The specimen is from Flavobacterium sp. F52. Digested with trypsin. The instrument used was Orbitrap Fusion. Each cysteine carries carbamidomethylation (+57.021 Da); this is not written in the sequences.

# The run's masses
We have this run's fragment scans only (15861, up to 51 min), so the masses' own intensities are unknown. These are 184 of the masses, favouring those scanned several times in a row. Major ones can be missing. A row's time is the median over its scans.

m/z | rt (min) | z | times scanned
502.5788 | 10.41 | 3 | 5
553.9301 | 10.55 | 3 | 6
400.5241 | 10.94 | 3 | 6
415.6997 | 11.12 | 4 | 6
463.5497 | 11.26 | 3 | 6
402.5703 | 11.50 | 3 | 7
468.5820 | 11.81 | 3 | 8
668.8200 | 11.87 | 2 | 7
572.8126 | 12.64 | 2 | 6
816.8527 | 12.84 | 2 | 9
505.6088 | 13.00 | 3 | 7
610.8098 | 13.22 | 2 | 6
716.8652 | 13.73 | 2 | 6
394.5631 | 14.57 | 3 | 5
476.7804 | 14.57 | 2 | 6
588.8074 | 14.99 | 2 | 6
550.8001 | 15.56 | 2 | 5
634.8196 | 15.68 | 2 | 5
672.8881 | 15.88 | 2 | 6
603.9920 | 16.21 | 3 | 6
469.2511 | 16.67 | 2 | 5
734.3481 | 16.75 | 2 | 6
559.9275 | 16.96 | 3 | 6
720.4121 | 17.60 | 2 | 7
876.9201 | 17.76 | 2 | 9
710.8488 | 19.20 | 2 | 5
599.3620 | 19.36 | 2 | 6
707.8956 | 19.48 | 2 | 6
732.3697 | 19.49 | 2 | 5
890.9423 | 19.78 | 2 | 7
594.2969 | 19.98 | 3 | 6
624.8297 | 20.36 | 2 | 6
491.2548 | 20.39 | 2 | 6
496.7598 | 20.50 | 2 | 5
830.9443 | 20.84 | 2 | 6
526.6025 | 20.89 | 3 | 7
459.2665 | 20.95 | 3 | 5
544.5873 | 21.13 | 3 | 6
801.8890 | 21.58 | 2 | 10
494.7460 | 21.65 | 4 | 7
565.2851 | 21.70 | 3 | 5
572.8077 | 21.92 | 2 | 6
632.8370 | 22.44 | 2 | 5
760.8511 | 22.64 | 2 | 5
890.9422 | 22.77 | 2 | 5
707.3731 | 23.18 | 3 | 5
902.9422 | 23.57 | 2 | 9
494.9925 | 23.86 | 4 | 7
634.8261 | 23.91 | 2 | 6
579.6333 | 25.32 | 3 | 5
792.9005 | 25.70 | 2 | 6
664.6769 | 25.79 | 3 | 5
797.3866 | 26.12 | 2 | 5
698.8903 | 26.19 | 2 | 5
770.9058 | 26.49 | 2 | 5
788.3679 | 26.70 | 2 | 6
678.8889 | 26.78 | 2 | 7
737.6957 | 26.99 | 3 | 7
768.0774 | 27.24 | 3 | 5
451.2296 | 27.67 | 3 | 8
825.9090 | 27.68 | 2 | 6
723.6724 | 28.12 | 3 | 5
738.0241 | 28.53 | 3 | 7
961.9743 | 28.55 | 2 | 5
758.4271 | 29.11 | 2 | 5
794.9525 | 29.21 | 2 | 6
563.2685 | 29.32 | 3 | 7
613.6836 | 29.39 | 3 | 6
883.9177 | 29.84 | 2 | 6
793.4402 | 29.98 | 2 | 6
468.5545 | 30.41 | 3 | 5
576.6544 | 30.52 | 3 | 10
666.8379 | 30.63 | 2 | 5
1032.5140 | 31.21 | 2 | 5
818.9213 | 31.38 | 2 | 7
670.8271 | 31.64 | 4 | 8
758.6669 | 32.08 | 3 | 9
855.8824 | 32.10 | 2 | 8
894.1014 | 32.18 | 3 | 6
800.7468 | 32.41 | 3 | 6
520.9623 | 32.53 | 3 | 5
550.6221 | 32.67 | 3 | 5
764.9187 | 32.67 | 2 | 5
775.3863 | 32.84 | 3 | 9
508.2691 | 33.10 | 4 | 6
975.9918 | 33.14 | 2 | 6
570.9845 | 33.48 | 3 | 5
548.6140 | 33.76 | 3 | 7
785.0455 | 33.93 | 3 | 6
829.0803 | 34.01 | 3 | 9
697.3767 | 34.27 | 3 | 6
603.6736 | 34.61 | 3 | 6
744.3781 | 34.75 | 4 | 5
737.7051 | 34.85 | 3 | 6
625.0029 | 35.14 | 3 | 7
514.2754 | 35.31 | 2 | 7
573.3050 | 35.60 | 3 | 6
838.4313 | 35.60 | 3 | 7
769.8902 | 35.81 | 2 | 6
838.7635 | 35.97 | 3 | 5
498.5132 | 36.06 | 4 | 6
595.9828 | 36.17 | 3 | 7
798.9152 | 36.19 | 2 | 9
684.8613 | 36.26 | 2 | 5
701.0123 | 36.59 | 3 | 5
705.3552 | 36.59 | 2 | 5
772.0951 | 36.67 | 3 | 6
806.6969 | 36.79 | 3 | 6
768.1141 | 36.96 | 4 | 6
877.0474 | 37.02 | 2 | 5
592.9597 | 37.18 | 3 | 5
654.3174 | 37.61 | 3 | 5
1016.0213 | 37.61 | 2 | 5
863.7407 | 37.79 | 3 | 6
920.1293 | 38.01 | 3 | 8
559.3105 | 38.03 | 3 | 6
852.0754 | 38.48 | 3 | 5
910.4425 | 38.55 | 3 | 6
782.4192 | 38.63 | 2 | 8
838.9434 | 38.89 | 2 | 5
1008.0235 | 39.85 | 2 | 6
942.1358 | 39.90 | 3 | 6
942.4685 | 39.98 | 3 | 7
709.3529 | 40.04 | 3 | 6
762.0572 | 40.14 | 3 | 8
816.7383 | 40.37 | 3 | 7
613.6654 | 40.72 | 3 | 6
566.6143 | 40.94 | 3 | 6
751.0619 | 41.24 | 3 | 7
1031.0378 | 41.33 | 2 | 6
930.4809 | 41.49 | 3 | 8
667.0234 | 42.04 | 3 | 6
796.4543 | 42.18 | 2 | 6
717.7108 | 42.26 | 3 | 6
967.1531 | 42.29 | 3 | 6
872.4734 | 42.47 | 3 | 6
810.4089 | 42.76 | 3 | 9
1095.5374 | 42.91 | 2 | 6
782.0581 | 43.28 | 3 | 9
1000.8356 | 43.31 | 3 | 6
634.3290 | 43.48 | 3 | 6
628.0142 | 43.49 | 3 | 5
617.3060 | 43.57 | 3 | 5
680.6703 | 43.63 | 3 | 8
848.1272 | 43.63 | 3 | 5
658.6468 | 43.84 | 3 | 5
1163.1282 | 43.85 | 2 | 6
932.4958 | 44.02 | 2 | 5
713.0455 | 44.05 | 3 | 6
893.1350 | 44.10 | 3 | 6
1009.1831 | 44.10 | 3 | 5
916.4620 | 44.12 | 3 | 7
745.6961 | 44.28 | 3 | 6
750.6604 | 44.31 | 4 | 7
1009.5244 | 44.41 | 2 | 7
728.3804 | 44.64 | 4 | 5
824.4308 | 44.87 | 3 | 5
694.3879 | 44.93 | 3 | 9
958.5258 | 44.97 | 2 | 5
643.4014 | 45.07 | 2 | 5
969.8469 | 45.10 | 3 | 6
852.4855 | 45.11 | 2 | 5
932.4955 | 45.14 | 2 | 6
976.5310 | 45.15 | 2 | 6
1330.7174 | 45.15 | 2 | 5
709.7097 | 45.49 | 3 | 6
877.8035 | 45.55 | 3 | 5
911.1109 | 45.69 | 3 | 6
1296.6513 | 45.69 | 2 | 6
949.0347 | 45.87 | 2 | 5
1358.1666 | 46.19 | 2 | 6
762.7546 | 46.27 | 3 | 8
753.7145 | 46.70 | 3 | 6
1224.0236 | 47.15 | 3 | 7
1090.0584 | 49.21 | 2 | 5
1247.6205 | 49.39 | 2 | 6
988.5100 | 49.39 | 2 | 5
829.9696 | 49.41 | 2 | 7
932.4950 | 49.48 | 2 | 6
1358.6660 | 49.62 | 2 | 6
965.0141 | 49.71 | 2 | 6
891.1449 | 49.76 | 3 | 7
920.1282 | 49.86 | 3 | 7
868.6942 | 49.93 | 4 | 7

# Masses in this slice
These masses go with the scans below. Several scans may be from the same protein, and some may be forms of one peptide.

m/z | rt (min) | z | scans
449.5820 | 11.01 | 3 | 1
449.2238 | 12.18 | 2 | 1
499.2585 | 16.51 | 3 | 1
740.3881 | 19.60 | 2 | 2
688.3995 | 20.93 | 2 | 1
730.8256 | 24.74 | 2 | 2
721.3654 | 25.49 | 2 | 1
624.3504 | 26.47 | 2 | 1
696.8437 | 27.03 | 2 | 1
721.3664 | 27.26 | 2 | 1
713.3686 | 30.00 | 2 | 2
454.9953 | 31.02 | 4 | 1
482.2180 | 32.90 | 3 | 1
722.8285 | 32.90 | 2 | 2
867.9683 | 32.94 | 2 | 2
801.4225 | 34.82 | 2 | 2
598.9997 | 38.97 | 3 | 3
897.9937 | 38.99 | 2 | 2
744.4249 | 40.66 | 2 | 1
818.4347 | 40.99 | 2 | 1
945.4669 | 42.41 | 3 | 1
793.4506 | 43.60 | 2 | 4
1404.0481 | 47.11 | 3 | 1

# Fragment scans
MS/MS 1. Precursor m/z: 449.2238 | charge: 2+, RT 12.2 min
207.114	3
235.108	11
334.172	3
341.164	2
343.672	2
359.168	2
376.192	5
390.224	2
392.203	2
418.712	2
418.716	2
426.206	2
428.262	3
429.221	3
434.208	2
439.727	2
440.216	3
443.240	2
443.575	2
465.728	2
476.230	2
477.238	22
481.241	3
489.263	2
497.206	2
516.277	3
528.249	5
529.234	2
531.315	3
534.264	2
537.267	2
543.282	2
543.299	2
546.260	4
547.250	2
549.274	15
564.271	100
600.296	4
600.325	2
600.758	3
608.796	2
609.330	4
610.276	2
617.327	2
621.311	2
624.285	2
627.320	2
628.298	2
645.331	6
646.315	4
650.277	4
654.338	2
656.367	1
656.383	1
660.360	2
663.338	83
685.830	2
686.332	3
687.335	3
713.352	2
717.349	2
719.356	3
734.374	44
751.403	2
Putative peptide: YAVSTSNR (almost certain, 99%)
Protein: 3-isopropylmalate dehydratase large subunit (leuC, A0AAC9CYC9, Flavobacterium anhuiense)
Assignments: y3 +SNR at 376.192, y4 +T at 477.238, y5 +S at 564.271, y6 +V at 663.338, y7 +A at 734.374, b2 +YA at 235.108, b3 +V at 334.172, y3-NH3 at 359.168, y5-H2O at 546.260, y5-NH3 at 547.250, y6-H2O at 645.331, y6-NH3 at 646.315, y7-NH3 at 717.349, a2 at 207.114, prec-H2O++ at 440.216

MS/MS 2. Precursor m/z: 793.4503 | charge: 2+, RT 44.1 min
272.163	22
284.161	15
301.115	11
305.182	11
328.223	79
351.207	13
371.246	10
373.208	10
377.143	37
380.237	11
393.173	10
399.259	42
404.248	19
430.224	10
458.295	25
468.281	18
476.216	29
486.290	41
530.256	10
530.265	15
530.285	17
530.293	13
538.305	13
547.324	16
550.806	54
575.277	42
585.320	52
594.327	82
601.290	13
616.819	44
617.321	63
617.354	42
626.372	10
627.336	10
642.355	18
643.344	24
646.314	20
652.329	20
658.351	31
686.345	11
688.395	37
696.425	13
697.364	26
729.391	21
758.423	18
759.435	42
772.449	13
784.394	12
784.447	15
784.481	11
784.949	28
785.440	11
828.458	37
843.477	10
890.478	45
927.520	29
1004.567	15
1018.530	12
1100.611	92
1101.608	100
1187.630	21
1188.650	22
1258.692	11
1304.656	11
Putative peptide: TLLASPIMAAAAAVTGK (almost certain, 99%)
Protein: 3-isopropylmalate dehydratase large subunit (leuC, A0AAC9CYC9, Flavobacterium anhuiense)
Assignments: y3 +TGK at 305.182, y4 +V at 404.248, y7 +AAA at 617.354, y8 +A at 688.395, y9 +A at 759.435, y10 +M at 890.478, y12 +PI at 1100.611, y12++ at 550.806, y13 +S at 1187.630, y13++ at 594.327, y14 +A at 1258.692, b3 +TLL at 328.223, b4 +A at 399.259, b5 +S at 486.290, b7 +PI at 696.425, y13-H2O++ at 585.320, b5-H2O at 468.281, a5 at 458.295, prec-H2O++ at 784.447, prec-NH3++ at 784.949, y12 isotope at 1101.608

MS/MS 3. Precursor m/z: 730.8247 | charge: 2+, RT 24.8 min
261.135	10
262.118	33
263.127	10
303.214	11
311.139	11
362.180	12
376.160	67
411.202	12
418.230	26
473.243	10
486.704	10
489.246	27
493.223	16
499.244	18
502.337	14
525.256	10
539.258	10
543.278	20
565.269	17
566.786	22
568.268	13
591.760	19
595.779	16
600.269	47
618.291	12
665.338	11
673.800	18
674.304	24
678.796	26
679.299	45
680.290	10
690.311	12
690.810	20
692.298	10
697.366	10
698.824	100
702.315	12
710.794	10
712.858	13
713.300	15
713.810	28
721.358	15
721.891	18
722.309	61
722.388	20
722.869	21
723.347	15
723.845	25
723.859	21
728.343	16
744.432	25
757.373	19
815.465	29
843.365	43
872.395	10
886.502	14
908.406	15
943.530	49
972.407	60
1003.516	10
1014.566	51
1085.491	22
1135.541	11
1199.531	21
Putative peptide: NFNIEDYM(ox)DRK (almost certain, 99%)
Protein: 3-oxoacyl-[acyl-carrier-protein] synthase 2 (NU08_0742, A0A444W2Q0, Flavobacterium anhuiense)
Assignments: y2 +RK at 303.214, y4 +M(ox)D at 565.269, y5 +Y at 728.343, y6 +D at 843.365, y7 +E at 972.407, y7++ at 486.704, y8 +I at 1085.491, y9 +N at 1199.531, y9++ at 600.269, y10++ +F at 673.800, b2 +NF at 262.118, b3 +N at 376.160, b4 +I at 489.246, b5 +E at 618.291, y7-CH4SO at 908.406, y9-CH4SO at 1135.541, y9-CH4SO++ at 568.268, y9-NH3++ at 591.760, prec-CH4SO++ at 698.824, prec-NH3++ at 722.309, y10++ isotope at 674.304

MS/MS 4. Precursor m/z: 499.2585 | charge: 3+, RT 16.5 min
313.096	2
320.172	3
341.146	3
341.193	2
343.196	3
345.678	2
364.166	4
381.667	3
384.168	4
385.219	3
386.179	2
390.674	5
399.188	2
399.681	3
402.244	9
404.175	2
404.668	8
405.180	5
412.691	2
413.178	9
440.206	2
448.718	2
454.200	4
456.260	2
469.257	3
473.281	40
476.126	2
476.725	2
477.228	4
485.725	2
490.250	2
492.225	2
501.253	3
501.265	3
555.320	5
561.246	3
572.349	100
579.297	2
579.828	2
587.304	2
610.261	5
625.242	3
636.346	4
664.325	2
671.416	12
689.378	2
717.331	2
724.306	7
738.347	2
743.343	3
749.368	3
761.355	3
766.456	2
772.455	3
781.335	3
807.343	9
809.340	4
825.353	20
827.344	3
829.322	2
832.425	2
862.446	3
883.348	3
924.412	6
Putative peptide: IM(ox)HPDNTVVAQVR (almost certain, 99%)
Assignments: y3 +QVR at 402.244, y4 +A at 473.281, y5 +V at 572.349, y6 +V at 671.416, y7 +T at 772.455, y9++ +DN at 501.265, b5 at 610.261, b6 +N at 724.306, b7 +T at 825.353, b7++ at 413.178, b8 +V at 924.412, y3-NH3 at 385.219, y4-NH3 at 456.260, y5-NH3 at 555.320, b4-H2O at 477.228, b7-CH4SO at 761.355, b7-H2O at 807.343, b7-H2O++ at 404.175, b7-NH3++ at 404.668, b8-NH3++ at 454.200

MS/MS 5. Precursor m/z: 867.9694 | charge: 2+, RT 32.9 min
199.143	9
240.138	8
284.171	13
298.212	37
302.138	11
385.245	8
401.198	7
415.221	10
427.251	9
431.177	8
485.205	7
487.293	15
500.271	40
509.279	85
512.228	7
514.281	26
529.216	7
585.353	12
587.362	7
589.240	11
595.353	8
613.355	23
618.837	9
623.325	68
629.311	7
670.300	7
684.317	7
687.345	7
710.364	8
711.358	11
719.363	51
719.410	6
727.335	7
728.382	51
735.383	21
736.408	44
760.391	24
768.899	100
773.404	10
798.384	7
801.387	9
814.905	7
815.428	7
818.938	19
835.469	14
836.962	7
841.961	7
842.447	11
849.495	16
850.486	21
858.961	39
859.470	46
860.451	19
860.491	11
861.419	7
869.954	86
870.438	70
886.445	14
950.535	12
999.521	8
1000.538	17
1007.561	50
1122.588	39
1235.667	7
Putative peptide: VVVSDLDGTLLNPQHK (almost certain, 99%)
Assignments: y2 +HK at 284.171, y4 +PQ at 509.279, y5 +N at 623.325, y6 +L at 736.408, y7 +L at 849.495, y8 +T at 950.535, y9 +G at 1007.561, y10 +D at 1122.588, y11 +L at 1235.667, y13++ +SD at 719.363, y14++ +V at 768.899, b2 +VV at 199.143, b3 +V at 298.212, b4 +S at 385.245, b5 +D at 500.271, b6 +L at 613.355, b7 +D at 728.382, b9 +GT at 886.445, b10 +L at 999.521, y14-NH3++ at 760.391, b7-H2O at 710.364, prec-H2O++ at 858.961, prec-NH3++ at 859.470, int. VSDL at 415.221, int. SDLD at 431.177

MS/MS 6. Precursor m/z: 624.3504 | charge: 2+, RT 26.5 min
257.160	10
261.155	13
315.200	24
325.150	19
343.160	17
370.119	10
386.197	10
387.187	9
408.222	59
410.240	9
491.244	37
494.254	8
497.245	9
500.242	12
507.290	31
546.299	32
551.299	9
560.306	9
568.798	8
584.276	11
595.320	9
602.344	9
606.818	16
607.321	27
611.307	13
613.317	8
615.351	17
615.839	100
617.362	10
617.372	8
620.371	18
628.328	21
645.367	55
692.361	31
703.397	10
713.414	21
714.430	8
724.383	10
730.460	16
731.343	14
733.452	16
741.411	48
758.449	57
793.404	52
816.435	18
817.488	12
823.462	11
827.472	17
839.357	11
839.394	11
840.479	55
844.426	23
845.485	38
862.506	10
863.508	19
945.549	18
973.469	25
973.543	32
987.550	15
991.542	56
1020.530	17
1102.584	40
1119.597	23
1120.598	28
Putative peptide: KQEELLVFNK (almost certain, 99%)
Protein: Outer membrane efflux protein (NU08_0838, A0A444W314, Flavobacterium anhuiense)
Assignments: y2 +NK at 261.155, y3 +F at 408.222, y4 +V at 507.290, y5 +L at 620.371, y6 +L at 733.452, y7 +E at 862.506, y8 +E at 991.542, y9 +Q at 1119.597, y9++ at 560.306, b2 +KQ at 257.160, b3 +E at 386.197, b5 +EL at 628.328, b6 +L at 741.411, b7 +V at 840.479, b8 +F at 987.550, b9++ +N at 551.299, y7-NH3 at 845.485, y8-H2O at 973.543, y9-NH3 at 1102.584, b5-NH3 at 611.307, b6-NH3 at 724.383, b7-NH3 at 823.462, a6 at 713.414, prec-H2O++ at 615.351, prec-NH3++ at 615.839, y9 isotope at 1120.598
Another precursor seems to contribute: RLFEVLSQEK, 2+, precursor 624.85. Ions: y4 at 491.244, b4 at 546.299, b5 at 645.367, y6 at 703.397, b6 at 758.449

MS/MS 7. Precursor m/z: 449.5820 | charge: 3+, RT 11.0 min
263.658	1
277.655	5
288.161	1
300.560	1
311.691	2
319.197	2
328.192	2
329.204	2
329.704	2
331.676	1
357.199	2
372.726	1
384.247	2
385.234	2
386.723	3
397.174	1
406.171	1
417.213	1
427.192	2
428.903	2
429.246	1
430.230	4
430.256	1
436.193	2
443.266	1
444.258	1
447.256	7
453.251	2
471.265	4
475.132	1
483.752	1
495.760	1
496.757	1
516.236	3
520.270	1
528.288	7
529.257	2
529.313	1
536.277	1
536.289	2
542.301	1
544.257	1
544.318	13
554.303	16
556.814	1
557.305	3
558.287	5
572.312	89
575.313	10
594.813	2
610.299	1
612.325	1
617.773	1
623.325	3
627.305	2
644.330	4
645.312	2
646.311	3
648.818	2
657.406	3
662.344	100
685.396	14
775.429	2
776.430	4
Putative peptide: IRGGSTISQQTAK (almost certain, 99%)
Protein: Biosynthetic peptidoglycan transglycosylase (mtgA, A0ABY0M2Q3, Flavobacterium anhuiense)
Assignments: y3 +TAK at 319.197, y4 +Q at 447.256, y5 +Q at 575.313, y5++ at 288.161, y6 +S at 662.344, y6++ at 331.676, y7 +I at 775.429, b5 at 471.265, b6 +T at 572.312, b7 +I at 685.396, b8++ +S at 386.723, y4-H2O at 429.246, y4-NH3 at 430.230, y5-H2O at 557.305, y5-NH3 at 558.287, y6-H2O at 644.330, y6-NH3 at 645.312, b5-H2O at 453.251, b6-H2O at 554.303, b6-H2O++ at 277.655, a6 at 544.318, a7 at 657.406

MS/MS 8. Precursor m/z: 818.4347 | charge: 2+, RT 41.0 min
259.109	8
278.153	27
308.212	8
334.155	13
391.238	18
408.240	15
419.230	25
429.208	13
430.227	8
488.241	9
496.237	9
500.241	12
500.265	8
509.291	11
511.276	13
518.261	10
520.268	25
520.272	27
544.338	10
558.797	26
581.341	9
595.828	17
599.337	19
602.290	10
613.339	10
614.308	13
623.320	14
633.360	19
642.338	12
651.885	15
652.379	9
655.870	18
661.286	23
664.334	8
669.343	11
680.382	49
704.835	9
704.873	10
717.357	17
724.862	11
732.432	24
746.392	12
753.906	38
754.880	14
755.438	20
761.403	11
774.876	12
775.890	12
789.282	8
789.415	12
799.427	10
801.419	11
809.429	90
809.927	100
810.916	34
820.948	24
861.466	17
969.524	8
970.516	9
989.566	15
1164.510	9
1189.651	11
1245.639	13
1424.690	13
Putative peptide: EFGLAEKEVLEIMK (almost certain, 99%)
Assignments: y2 +MK at 278.153, y3 +I at 391.238, y4 +E at 520.272, y5 +L at 633.360, y6 +V at 732.432, y7 +E at 861.466, y8 +K at 989.566, y10 +AE at 1189.651, y12++ +GL at 680.382, y13++ +F at 753.906, b5 at 518.261, b10++ at 558.797, b11 +E at 1245.639, b11++ at 623.320, b2-H2O at 259.109, b4-H2O at 429.208, b5-H2O at 500.241, b11-H2O++ at 614.308, prec-H2O++ at 809.429, prec-NH3++ at 809.927

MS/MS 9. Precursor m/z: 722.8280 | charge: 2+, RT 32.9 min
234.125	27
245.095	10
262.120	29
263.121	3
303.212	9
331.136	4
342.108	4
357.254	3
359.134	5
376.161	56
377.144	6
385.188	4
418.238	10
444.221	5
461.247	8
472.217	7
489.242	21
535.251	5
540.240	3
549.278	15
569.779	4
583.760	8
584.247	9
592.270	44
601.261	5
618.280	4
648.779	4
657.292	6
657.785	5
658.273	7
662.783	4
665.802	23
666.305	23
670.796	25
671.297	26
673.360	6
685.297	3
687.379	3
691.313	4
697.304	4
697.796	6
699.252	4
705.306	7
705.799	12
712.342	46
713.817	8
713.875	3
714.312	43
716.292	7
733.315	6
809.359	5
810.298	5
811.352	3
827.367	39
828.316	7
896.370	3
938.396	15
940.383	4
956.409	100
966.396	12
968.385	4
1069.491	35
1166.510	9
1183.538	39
Relative to scan 3, this peptide measures about 15.99 Da lighter. Recurring here: scan 3's b2, b3, b4, b5 and y2. Shifted by that mass: scan 3's y4 to 549.278, y5 to 712.342, y6 to 827.367, y7 to 956.409, y8 to 1069.491.
Putative peptide: NFNIEDYMDRK (almost certain, 99%)
Protein: 3-oxoacyl-[acyl-carrier-protein] synthase 2 (NU08_0742, A0A444W2Q0, Flavobacterium anhuiense)
Assignments: y2 +RK at 303.212, y3 +D at 418.238, y4 +M at 549.278, y5 +Y at 712.342, y6 +D at 827.367, y7 +E at 956.409, y8 +I at 1069.491, y8++ at 535.251, y9 +N at 1183.538, y9++ at 592.270, y10++ +F at 665.802, b2 +NF at 262.120, b3 +N at 376.161, b4 +I at 489.242, b5 +E at 618.280, b6 +D at 733.315, b7 +Y at 896.370, y6-H2O at 809.359, y7-H2O at 938.396, y9-NH3 at 1166.510, y9-NH3++ at 583.760, y10-NH3++ at 657.292, b3-NH3 at 359.134, b4-NH3 at 472.217, b5-NH3 at 601.261, b6-NH3 at 716.292, a2 at 234.125, a4 at 461.247, prec-H2O++ at 713.817, prec-NH3++ at 714.312, y10++ isotope at 666.305

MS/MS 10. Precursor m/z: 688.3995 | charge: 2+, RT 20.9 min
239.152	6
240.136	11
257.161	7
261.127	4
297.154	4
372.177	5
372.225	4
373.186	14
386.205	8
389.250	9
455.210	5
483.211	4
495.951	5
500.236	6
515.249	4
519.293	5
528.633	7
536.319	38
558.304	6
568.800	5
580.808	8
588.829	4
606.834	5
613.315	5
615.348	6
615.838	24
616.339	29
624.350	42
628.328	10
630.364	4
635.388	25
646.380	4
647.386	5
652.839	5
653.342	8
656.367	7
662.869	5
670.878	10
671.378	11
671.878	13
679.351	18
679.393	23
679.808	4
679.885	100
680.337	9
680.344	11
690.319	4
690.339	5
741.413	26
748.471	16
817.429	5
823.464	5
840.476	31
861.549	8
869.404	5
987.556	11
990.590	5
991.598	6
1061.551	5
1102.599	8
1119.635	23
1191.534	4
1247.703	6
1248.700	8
Relative to scan 6, this peptide measures about 128.10 Da heavier. Shared peaks include scan 6's b2, b3, b5, b6, b7 and b8. Moved by the same mass, divided by the ion's charge: that scan's b9++ to 615.348 (b10++ here), y2 to 389.250 (y3 here), y3 to 536.319 (y4 here), y4 to 635.388 (y5 here), y5 to 748.471 (y6 here).
Putative peptide: KQEELLVFNKK (almost certain, 99%)
Protein: Outer membrane efflux protein (NU08_0838, A0A444W314, Flavobacterium anhuiense)
Assignments: y3 +NKK at 389.250, y4 +F at 536.319, y5 +V at 635.388, y6 +L at 748.471, y7 +L at 861.549, y8 +E at 990.590, y9 +E at 1119.635, y10 +Q at 1247.703, y10++ at 624.350, b2 +KQ at 257.161, b3 +E at 386.205, b4 +E at 515.249, b5 +L at 628.328, b6 +L at 741.413, b7 +V at 840.476, b8 +F at 987.556, b10++ +NK at 615.348, y3-NH3 at 372.225, y4-NH3 at 519.293, y9-NH3 at 1102.599, y10-NH3++ at 615.838, b2-H2O at 239.152, b2-NH3 at 240.136, b7-NH3 at 823.464, b10-NH3++ at 606.834, prec-H2O++ at 679.393, prec-NH3++ at 679.885, int. EEL at 372.177, int. QEEL at 500.236, y10-NH3++ isotope at 616.339, y8 isotope at 991.598, y10 isotope at 1248.700

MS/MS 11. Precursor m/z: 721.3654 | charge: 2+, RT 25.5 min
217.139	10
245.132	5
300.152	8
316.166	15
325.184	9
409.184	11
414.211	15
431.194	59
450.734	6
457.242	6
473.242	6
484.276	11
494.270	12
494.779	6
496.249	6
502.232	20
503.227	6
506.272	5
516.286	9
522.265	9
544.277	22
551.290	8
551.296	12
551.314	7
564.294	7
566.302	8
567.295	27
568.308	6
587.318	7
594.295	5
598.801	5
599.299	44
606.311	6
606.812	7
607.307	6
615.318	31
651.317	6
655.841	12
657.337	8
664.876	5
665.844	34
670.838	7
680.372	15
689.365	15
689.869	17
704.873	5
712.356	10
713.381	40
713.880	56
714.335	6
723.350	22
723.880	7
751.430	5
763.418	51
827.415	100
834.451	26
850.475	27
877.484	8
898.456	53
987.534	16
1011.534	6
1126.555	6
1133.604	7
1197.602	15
Putative peptide: MIADIAPAHISM(ox)R (almost certain, 99%)
Protein: 3-oxoacyl-[acyl-carrier-protein] synthase 2 (NU08_0742, A0A444W2Q0, Flavobacterium anhuiense)
Assignments: y3 +SM(ox)R at 409.184, y4 +I at 522.265, y7 +PAH at 827.415, y7++ at 414.211, y8 +A at 898.456, y9 +I at 1011.534, y9++ at 506.272, y10 +D at 1126.555, y11 +A at 1197.602, y11++ at 599.299, y12++ +I at 655.841, b2 +MI at 245.132, b3 +A at 316.166, b4 +D at 431.194, b5 +I at 544.277, b6 +A at 615.318, b7 +P at 712.356, y7-CH4SO at 763.418, y8-CH4SO at 834.451, y11-CH4SO at 1133.604, a2 at 217.139, a5 at 516.286, a6 at 587.318, prec-CH4SO++ at 689.365, int. IAD at 300.152, prec-CH4SO++ isotope at 689.869

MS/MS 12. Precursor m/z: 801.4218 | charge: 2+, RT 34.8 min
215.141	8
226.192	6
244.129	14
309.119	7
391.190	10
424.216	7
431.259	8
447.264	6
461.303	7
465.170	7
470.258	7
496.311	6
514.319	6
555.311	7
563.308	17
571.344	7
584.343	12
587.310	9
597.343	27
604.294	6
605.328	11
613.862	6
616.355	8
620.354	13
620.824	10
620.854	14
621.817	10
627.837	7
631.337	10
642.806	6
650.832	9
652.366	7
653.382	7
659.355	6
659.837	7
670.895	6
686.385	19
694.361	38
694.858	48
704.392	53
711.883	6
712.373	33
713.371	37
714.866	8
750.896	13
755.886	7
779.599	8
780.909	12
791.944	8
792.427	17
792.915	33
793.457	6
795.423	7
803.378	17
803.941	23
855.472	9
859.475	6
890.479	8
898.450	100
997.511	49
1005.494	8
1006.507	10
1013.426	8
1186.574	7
Putative peptide: TLFDKVWDSHVVR (almost certain, 99%)
Protein: 3-isopropylmalate dehydratase large subunit (leuC, A0AAC9CYC9, Flavobacterium anhuiense)
Assignments: y5 at 597.343, y6 +D at 712.373, y7 +W at 898.450, y8 +V at 997.511, y9++ +K at 563.308, y10++ +D at 620.824, y11++ +F at 694.361, y12++ +L at 750.896, b2 +TL at 215.141, b5 +FDK at 605.328, b6 +V at 704.392, b7 +W at 890.479, b8 +D at 1005.494, b5-H2O at 587.310, b6-H2O at 686.385, prec-H2O++ at 792.427, prec-NH3++ at 792.915, int. DK at 244.129, y11++ isotope at 694.858

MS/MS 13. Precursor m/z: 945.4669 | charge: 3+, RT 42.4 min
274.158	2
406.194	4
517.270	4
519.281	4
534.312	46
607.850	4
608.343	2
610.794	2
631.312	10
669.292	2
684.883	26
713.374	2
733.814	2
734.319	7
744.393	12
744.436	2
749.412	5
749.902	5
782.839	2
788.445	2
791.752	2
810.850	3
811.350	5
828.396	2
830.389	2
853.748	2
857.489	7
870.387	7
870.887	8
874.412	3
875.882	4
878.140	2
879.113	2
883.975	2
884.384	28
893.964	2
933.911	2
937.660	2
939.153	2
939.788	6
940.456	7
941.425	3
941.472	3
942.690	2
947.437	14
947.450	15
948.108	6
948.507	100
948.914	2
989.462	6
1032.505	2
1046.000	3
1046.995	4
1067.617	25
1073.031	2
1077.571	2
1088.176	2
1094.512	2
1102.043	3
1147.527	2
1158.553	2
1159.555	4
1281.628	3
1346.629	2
Putative peptide: LYELDGYGHGMTEPAFPLLVNEVNR (highly likely, 85%)
Assignments: y4 at 517.270, y5 +N at 631.312, y12++ at 684.883, y13++ +E at 749.412, y16++ +GMT at 893.964, y21++ at 1158.553, b3 +LYE at 406.194, b4 +L at 519.281, b12++ at 669.292, b13++ +E at 733.814, b21++ at 1159.555, prec-NH3+++ at 939.788

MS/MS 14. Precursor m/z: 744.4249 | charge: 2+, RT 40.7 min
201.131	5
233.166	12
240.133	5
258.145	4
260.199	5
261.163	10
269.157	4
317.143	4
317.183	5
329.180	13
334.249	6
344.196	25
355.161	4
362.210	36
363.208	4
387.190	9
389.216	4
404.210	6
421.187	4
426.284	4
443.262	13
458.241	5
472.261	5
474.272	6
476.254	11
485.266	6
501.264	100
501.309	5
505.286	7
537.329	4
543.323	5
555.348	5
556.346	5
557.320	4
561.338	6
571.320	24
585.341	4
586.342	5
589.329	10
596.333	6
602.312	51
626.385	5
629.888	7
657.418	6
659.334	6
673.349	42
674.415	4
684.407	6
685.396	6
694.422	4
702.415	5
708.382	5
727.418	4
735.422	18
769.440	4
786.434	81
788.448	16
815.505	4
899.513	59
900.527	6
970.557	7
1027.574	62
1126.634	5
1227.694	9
Putative peptide: LFTVGAILATPQEK (almost certain, 99%)
Protein: Corrinoid adenosyltransferase (yvqK, A0AAC9D120, Flavobacterium anhuiense)
Assignments: y3 +QEK at 404.210, y4 +P at 501.264, y5 +T at 602.312, y6 +A at 673.349, y7 +L at 786.434, y8 +I at 899.513, y9 +A at 970.557, y10 +G at 1027.574, y11 +V at 1126.634, y12 +T at 1227.694, b2 +LF at 261.163, b3 +T at 362.210, b6 +VGA at 589.329, b7 +I at 702.415, b8 +L at 815.505, y2-H2O at 258.145, y3-NH3 at 387.190, y10-H2O++ at 505.286, b3-H2O at 344.196, b4-H2O at 443.262, b6-H2O at 571.320, b7-H2O at 684.407, a2 at 233.166, a6 at 561.338, prec-H2O++ at 735.422, int. TVGA at 329.180, int. PQE at 355.161

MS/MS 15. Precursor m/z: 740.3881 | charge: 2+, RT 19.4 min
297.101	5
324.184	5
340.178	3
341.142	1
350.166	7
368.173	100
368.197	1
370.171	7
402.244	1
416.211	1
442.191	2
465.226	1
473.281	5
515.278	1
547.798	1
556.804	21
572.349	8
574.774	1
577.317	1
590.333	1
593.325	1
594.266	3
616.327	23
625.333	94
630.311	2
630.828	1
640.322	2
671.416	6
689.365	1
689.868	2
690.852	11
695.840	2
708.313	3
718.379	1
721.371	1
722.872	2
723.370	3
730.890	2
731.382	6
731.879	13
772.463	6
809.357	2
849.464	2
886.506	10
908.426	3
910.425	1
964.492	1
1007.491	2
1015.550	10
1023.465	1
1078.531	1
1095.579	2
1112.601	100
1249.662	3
Against scan 4, this peptide measures about 15.99 Da lighter. Shared peaks include scan 4's y3, y4, y5, y6 and y7. Shifted by that mass: scan 4's b5 to 594.266, b6 to 708.313, b7 to 809.357, b8 to 908.426.
Putative peptide: IMHPDNTVVAQVR (highly likely, 90%)
Assignments: y3 +QVR at 402.244, y4 +A at 473.281, y5 +V at 572.349, y6 +V at 671.416, y7 +T at 772.463, y8 +N at 886.506, b5 at 594.266, b6 +N at 708.313, b7 +T at 809.357, b8 +V at 908.426, b9 +V at 1007.491, b10 +A at 1078.531, prec-H2O++ at 731.382, prec-NH3++ at 731.879

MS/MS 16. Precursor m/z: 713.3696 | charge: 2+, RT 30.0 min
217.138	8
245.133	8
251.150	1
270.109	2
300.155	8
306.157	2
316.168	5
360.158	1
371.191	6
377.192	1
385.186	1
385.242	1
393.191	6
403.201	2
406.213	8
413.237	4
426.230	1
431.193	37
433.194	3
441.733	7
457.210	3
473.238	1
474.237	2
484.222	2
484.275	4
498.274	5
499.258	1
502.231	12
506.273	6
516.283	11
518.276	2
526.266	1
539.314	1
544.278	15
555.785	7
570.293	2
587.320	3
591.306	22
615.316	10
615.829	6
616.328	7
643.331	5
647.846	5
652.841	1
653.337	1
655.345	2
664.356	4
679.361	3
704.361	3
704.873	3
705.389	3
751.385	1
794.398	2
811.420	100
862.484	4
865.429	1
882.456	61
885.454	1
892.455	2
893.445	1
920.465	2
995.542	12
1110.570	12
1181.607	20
Compared with scan 11, the neutral mass is about 15.99 Da lighter. Recurring here: that scan's b2, b3, b4, b5 and b6. Moved by the same mass, divided by the ion's charge: scan 11's y3 to 393.191, y4 to 506.273, y7 to 811.420, y7++ to 406.213, y8 to 882.456.
Putative peptide: MIADIAPAHISMR (almost certain, 99%)
Protein: 3-oxoacyl-[acyl-carrier-protein] synthase 2 (NU08_0742, A0A444W2Q0, Flavobacterium anhuiense)
Assignments: y2 +MR at 306.157, y3 +S at 393.191, y4 +I at 506.273, y5 +H at 643.331, y7 +PA at 811.420, y7++ at 406.213, y8 +A at 882.456, y8++ at 441.733, y9 +I at 995.542, y9++ at 498.274, y10 +D at 1110.570, y10++ at 555.785, y11 +A at 1181.607, y11++ at 591.306, y12++ +I at 647.846, b2 +MI at 245.133, b3 +A at 316.168, b4 +D at 431.193, b5 +I at 544.278, b6 +A at 615.316, b9 +PAH at 920.465, y7-NH3 at 794.398, y8-NH3 at 865.429, b5-H2O at 526.266, a2 at 217.138, a4 at 403.201, a5 at 516.283, a6 at 587.320, prec-H2O++ at 704.361, int. HI at 251.150, int. IAD at 300.155, int. ADIA at 371.191, int. APAH at 377.192, int. IADI at 413.237

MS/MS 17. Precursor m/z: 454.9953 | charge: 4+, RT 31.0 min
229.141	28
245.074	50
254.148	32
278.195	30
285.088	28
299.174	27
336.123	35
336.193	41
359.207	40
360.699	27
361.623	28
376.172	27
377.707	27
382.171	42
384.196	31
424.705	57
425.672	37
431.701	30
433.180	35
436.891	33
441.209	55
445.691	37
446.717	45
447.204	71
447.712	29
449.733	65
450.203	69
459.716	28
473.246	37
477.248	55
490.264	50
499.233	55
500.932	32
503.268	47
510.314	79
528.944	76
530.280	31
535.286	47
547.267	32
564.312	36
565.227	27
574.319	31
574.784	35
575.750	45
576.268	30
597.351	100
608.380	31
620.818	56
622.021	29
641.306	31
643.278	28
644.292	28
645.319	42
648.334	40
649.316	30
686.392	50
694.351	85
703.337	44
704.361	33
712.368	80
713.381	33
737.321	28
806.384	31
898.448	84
Against scan 12, this peptide measures about 215.12 Da heavier. Recurring here: that scan's y5, y6, y7, y10++ and y11++.
Putative peptide: SKTLFDKVWDSHVVR (almost certain, 99%)
Protein: 3-isopropylmalate dehydratase large subunit (leuC, A0AAC9CYC9, Flavobacterium anhuiense)
Assignments: y4 at 510.314, y5 +S at 597.351, y5++ at 299.174, y6 +D at 712.368, y7 +W at 898.448, y7++ at 449.733, y10++ +DKV at 620.818, y11++ +F at 694.351, y12+++ +L at 500.932, y7-NH3++ at 441.209, y8-H2O++ at 490.264, b11-H2O++ at 645.319

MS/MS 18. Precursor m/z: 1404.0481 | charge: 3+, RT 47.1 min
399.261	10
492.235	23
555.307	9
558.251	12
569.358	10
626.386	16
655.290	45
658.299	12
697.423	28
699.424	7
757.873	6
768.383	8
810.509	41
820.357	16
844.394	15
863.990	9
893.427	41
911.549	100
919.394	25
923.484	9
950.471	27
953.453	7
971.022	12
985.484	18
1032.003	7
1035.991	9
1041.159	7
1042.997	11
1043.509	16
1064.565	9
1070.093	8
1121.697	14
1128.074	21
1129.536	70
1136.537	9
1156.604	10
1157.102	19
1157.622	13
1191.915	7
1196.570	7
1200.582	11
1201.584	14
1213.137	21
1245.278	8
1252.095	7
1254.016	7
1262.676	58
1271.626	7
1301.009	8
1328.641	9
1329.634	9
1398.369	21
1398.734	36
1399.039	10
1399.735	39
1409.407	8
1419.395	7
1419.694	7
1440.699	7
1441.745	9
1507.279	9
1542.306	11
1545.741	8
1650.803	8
Putative peptide: VVVTGLGALTPIGNN(deam)IQEYWNALVNGVSGAAPITYYDTEK isolated at M+1 (less likely, 30%); or VVVTGLGALTPIGN(deam)NIQEYWNALVNGVSGAAPITYYDTEK isolated at M+1 (less likely, 25%); or VVVTGLGALTPIGNNIQEYWNALVN(deam)GVSGAAPITYYDTEK isolated at M+1 (less likely, 10%); or VVVTGLGALTPIGNNIQEYWN(deam)ALVNGVSGAAPITYYDTEK isolated at M+1 (less likely, 10%)
Protein: 3-oxoacyl-[acyl-carrier-protein] synthase 2 (NU08_0742, A0A444W2Q0, Flavobacterium anhuiense), if the peptide is right
Assignments for the leading candidate: y4 at 492.235, y5 +Y at 655.290, y7 +TY at 919.394, y9 +PI at 1129.536, y10 +A at 1200.582, y11 +A at 1271.626, y12 +G at 1328.641, y14++ +VS at 757.873, b4 at 399.261, b6 +GL at 569.358, b7 +G at 626.386, b8 +A at 697.423, b9 +L at 810.509, b10 +T at 911.549, b12 +PI at 1121.697, y10 isotope at 1201.584, y12 isotope at 1329.634

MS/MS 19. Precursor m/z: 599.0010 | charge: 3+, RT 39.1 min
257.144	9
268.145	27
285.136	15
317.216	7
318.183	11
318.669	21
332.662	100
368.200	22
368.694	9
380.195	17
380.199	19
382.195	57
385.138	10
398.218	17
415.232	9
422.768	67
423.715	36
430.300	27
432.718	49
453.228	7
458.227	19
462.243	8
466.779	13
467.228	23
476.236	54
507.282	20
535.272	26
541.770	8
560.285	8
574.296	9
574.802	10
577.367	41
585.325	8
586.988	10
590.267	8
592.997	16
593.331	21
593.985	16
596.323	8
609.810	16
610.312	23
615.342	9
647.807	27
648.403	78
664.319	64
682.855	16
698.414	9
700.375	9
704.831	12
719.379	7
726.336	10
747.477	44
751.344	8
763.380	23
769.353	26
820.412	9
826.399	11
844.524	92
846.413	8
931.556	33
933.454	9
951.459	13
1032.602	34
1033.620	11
Putative peptide: HFIHEVTSPVAFLGLK (almost certain, 99%)
Protein: 3-isopropylmalate dehydratase large subunit (leuC, A0AAC9CYC9, Flavobacterium anhuiense)
Assignments: y3 +GLK at 317.216, y4 +L at 430.300, y5 +F at 577.367, y6 +A at 648.403, y7 +V at 747.477, y8 +P at 844.524, y8++ at 422.768, y9 +S at 931.556, y10 +T at 1032.602, b2 +HF at 285.136, b3 +I at 398.218, b4 +H at 535.272, b4++ at 268.145, b5 +E at 664.319, b5++ at 332.662, b6 +V at 763.380, b6++ at 382.195, b7++ +T at 432.718, b8 +S at 951.459, b8++ at 476.236, b10++ +PV at 574.296, b11++ +A at 609.810, b7-H2O at 846.413, b7-H2O++ at 423.715, b8-H2O at 933.454, b8-H2O++ at 467.228, a4 at 507.282, prec-H2O+++ at 592.997, prec-NH3+++ at 593.331, int. PVAF at 415.232, b10++ isotope at 574.802, b11++ isotope at 610.312

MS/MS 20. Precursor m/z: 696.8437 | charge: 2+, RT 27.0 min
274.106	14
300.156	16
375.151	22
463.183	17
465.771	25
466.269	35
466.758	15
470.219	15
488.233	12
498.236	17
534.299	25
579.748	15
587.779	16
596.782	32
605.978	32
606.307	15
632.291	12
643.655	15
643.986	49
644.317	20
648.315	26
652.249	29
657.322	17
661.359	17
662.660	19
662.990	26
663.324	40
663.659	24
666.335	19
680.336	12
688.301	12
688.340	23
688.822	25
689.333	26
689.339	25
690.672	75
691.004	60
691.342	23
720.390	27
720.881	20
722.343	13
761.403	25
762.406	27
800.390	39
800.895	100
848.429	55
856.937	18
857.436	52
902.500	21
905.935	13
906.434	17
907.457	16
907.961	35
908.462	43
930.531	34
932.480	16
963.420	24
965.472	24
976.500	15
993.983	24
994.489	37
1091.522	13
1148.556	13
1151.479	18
Putative peptide: SITNESLSDLDAK (highly likely, 90%)
Protein: Porin (SAMN02927916_4633, A0ABY0M4D2, Flavobacterium anhuiense)
Assignments: y6 at 648.315, y7 +L at 761.403, y8 +S at 848.429, y10 +NE at 1091.522, y11++ +T at 596.782, b6 at 632.291, y11-H2O++ at 587.779, y12-H2O++ at 644.317, prec-NH3++ at 688.340
Another precursor seems to contribute: LEGMSYSQFM(ox)GK, 2+, precursor 697.31. Ions: b3 at 300.156, y4 at 498.236, y8 at 963.420, y10 at 1151.479

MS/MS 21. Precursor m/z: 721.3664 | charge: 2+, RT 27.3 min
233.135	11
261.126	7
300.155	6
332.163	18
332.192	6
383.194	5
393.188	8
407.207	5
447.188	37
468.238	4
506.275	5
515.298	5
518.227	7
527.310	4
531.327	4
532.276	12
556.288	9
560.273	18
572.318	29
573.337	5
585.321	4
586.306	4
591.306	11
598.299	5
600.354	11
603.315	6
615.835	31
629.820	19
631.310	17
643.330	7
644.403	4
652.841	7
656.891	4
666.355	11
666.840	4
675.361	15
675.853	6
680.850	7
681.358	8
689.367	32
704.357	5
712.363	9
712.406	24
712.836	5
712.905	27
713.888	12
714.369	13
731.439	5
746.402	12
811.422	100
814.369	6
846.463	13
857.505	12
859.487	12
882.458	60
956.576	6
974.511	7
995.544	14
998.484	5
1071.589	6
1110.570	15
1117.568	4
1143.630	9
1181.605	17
Relative to scan 16, the neutral mass is about 15.99 Da heavier. Recurring here: that scan's y4, y5, y7, y8, y9, y10, y11 and y11++. Moved by the same mass: scan 16's b2 to 261.126, b3 to 332.163, b4 to 447.188, b5 to 560.273, b6 to 631.310.
Putative peptide: M(ox)IADIAPAHISMR (almost certain, 99%)
Protein: 3-oxoacyl-[acyl-carrier-protein] synthase 2 (NU08_0742, A0A444W2Q0, Flavobacterium anhuiense)
Assignments: y3 +SMR at 393.188, y4 +I at 506.275, y5 +H at 643.330, y6 +A at 714.369, y7 +P at 811.422, y8 +A at 882.458, y9 +I at 995.544, y10 +D at 1110.570, y11 +A at 1181.605, y11++ at 591.306, b2 +M(ox)I at 261.126, b3 +A at 332.163, b4 +D at 447.188, b5 +I at 560.273, b6 +A at 631.310, b4-CH4SO at 383.194, a5 at 532.276, a6 at 603.315, prec-CH4SO++ at 689.367, prec-H2O++ at 712.363, int. IAD at 300.155
Another precursor seems to contribute: AIFHETDALIANK, 2+, precursor 721.88. Ions: y3 at 332.192, b5 at 598.299, b7 at 814.369, y9 at 974.511, b9 at 998.484

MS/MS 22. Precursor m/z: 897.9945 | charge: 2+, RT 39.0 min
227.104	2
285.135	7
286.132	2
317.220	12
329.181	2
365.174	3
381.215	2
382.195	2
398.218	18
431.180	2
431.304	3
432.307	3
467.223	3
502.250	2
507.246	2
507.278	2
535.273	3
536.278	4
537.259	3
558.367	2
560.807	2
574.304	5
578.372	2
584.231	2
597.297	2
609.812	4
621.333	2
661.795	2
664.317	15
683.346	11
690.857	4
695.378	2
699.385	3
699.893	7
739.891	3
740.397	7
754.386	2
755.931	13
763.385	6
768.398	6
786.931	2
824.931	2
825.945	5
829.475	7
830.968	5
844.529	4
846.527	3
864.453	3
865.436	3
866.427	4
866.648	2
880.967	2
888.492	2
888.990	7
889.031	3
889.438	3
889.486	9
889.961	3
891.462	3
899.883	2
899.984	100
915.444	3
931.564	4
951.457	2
The same neutral mass as scan 19, in a different charge state and at about the same time. Shared peaks include scan 19's b5, b6, b8, b10++, b11++, y3, y8 and y9.
Putative peptide: HFIHEVTSPVAFLGLK (almost certain, 99%)
Protein: 3-isopropylmalate dehydratase large subunit (leuC, A0AAC9CYC9, Flavobacterium anhuiense)
Assignments: y3 +GLK at 317.220, y8 at 844.529, y9 +S at 931.564, y13++ at 699.385, y14++ +I at 755.931, y15++ +F at 829.475, b2 +HF at 285.135, b3 +I at 398.218, b4 +H at 535.273, b5 +E at 664.317, b6 +V at 763.385, b7 +T at 864.453, b8 +S at 951.457, b10++ +PV at 574.304, b11++ +A at 609.812, b12++ +F at 683.346, b13++ +L at 739.891, b14++ +G at 768.398, b15++ +L at 824.931, b8-H2O++ at 467.223, a4 at 507.278, prec-H2O++ at 888.990, prec-NH3++ at 889.486

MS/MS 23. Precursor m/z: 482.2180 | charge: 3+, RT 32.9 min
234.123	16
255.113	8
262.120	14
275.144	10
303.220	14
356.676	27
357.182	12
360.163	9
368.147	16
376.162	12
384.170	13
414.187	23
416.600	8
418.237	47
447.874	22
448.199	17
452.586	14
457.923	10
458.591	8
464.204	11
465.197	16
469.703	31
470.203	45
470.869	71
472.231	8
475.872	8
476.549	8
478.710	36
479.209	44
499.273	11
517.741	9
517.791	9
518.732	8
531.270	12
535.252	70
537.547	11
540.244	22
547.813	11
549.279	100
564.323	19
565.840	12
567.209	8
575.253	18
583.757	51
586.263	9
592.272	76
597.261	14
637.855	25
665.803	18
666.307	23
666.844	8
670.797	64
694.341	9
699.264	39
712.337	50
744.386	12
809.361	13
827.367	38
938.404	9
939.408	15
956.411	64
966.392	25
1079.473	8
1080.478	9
The same neutral mass as scan 9, at another charge and at about the same time. Shared peaks include scan 9's y3, y4, y5, y6, y7, y8++, y9++ and y10++.
Putative peptide: NFNIEDYMDRK (highly likely, 90%)
Protein: 3-oxoacyl-[acyl-carrier-protein] synthase 2 (NU08_0742, A0A444W2Q0, Flavobacterium anhuiense)
Assignments: y3 +DRK at 418.237, y4 +M at 549.279, y4++ at 275.144, y5 +Y at 712.337, y5++ at 356.676, y6 +D at 827.367, y6++ at 414.187, y7 +E at 956.411, y7++ at 478.710, y8++ +I at 535.252, y9++ +N at 592.272, y10++ +F at 665.803, b2 +NF at 262.120, b3 +N at 376.162, y4-H2O at 531.270, y5-H2O at 694.341, y6-H2O at 809.361, y7-H2O at 938.404, y7-H2O++ at 469.703, y7-NH3++ at 470.203, y9-NH3++ at 583.757, a2 at 234.123, prec-NH3+++ at 476.549, y10++ isotope at 666.307

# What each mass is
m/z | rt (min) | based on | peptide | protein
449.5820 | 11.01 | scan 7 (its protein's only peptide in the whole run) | IRGGSTISQQTAK | mtgA (rests on one peptide)
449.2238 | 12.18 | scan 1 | YAVSTSNR | leuC
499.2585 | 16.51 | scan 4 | IM(ox)HPDNTVVAQVR | -
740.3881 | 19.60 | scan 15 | IMHPDNTVVAQVR | -
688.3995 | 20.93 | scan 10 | KQEELLVFNKK | Outer membrane efflux protein (A0A444W314)
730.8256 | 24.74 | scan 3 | NFNIEDYM(ox)DRK | 3-oxoacyl-[acyl-carrier-protein] synthase 2 (A0A444W2Q0)
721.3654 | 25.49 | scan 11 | MIADIAPAHISM(ox)R | 3-oxoacyl-[acyl-carrier-protein] synthase 2 (A0A444W2Q0)
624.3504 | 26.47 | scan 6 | KQEELLVFNK | Outer membrane efflux protein (A0A444W314)
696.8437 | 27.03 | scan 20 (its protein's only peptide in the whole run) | SITNESLSDLDAK | Porin (A0ABY0M4D2) (rests on one peptide)
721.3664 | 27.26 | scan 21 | M(ox)IADIAPAHISMR | 3-oxoacyl-[acyl-carrier-protein] synthase 2 (A0A444W2Q0)
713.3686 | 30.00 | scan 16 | MIADIAPAHISMR | 3-oxoacyl-[acyl-carrier-protein] synthase 2 (A0A444W2Q0)
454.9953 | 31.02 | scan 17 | SKTLFDKVWDSHVVR | leuC
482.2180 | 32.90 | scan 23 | NFNIEDYMDRK | 3-oxoacyl-[acyl-carrier-protein] synthase 2 (A0A444W2Q0)
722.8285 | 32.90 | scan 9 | NFNIEDYMDRK | 3-oxoacyl-[acyl-carrier-protein] synthase 2 (A0A444W2Q0)
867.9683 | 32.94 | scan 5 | VVVSDLDGTLLNPQHK | -
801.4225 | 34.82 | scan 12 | TLFDKVWDSHVVR | leuC
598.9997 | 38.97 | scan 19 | HFIHEVTSPVAFLGLK | leuC
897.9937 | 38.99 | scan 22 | HFIHEVTSPVAFLGLK | leuC
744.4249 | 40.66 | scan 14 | LFTVGAILATPQEK | yvqK
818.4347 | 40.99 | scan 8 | EFGLAEKEVLEIMK | -
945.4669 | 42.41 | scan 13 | LYELDGYGHGMTEPAFPLLVNEVNR | -
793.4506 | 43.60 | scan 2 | TLLASPIMAAAAAVTGK | leuC
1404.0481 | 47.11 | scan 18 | VVVTGLGALTPIGNN(deam)IQEYWNALVNGVSGAAPITYYDTEK isolated at M+1 (only a guess) | 3-oxoacyl-[acyl-carrier-protein] synthase 2 (A0A444W2Q0), if the peptide is right

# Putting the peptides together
- Scans 1, 2, 12, 17, 19 and 22: 5 peptides of 3-isopropylmalate dehydratase large subunit (leuC, A0AAC9CYC9, Flavobacterium anhuiense). These scans cover residues 2-16, 30-45, 421-428 and 440-456 of its 464 residues.
- Scans 3, 9, 11, 16, 21 and 23: 2 peptides of 3-oxoacyl-[acyl-carrier-protein] synthase 2 (NU08_0742, A0A444W2Q0, Flavobacterium anhuiense). These scans cover residues 56-66 and 139-151 of its 417 residues. Scan 18 may belong here too.
- Scans 6 and 10: 2 peptides of Outer membrane efflux protein (NU08_0838, A0A444W314, Flavobacterium anhuiense). These scans cover residues 262-272 of its 443 residues.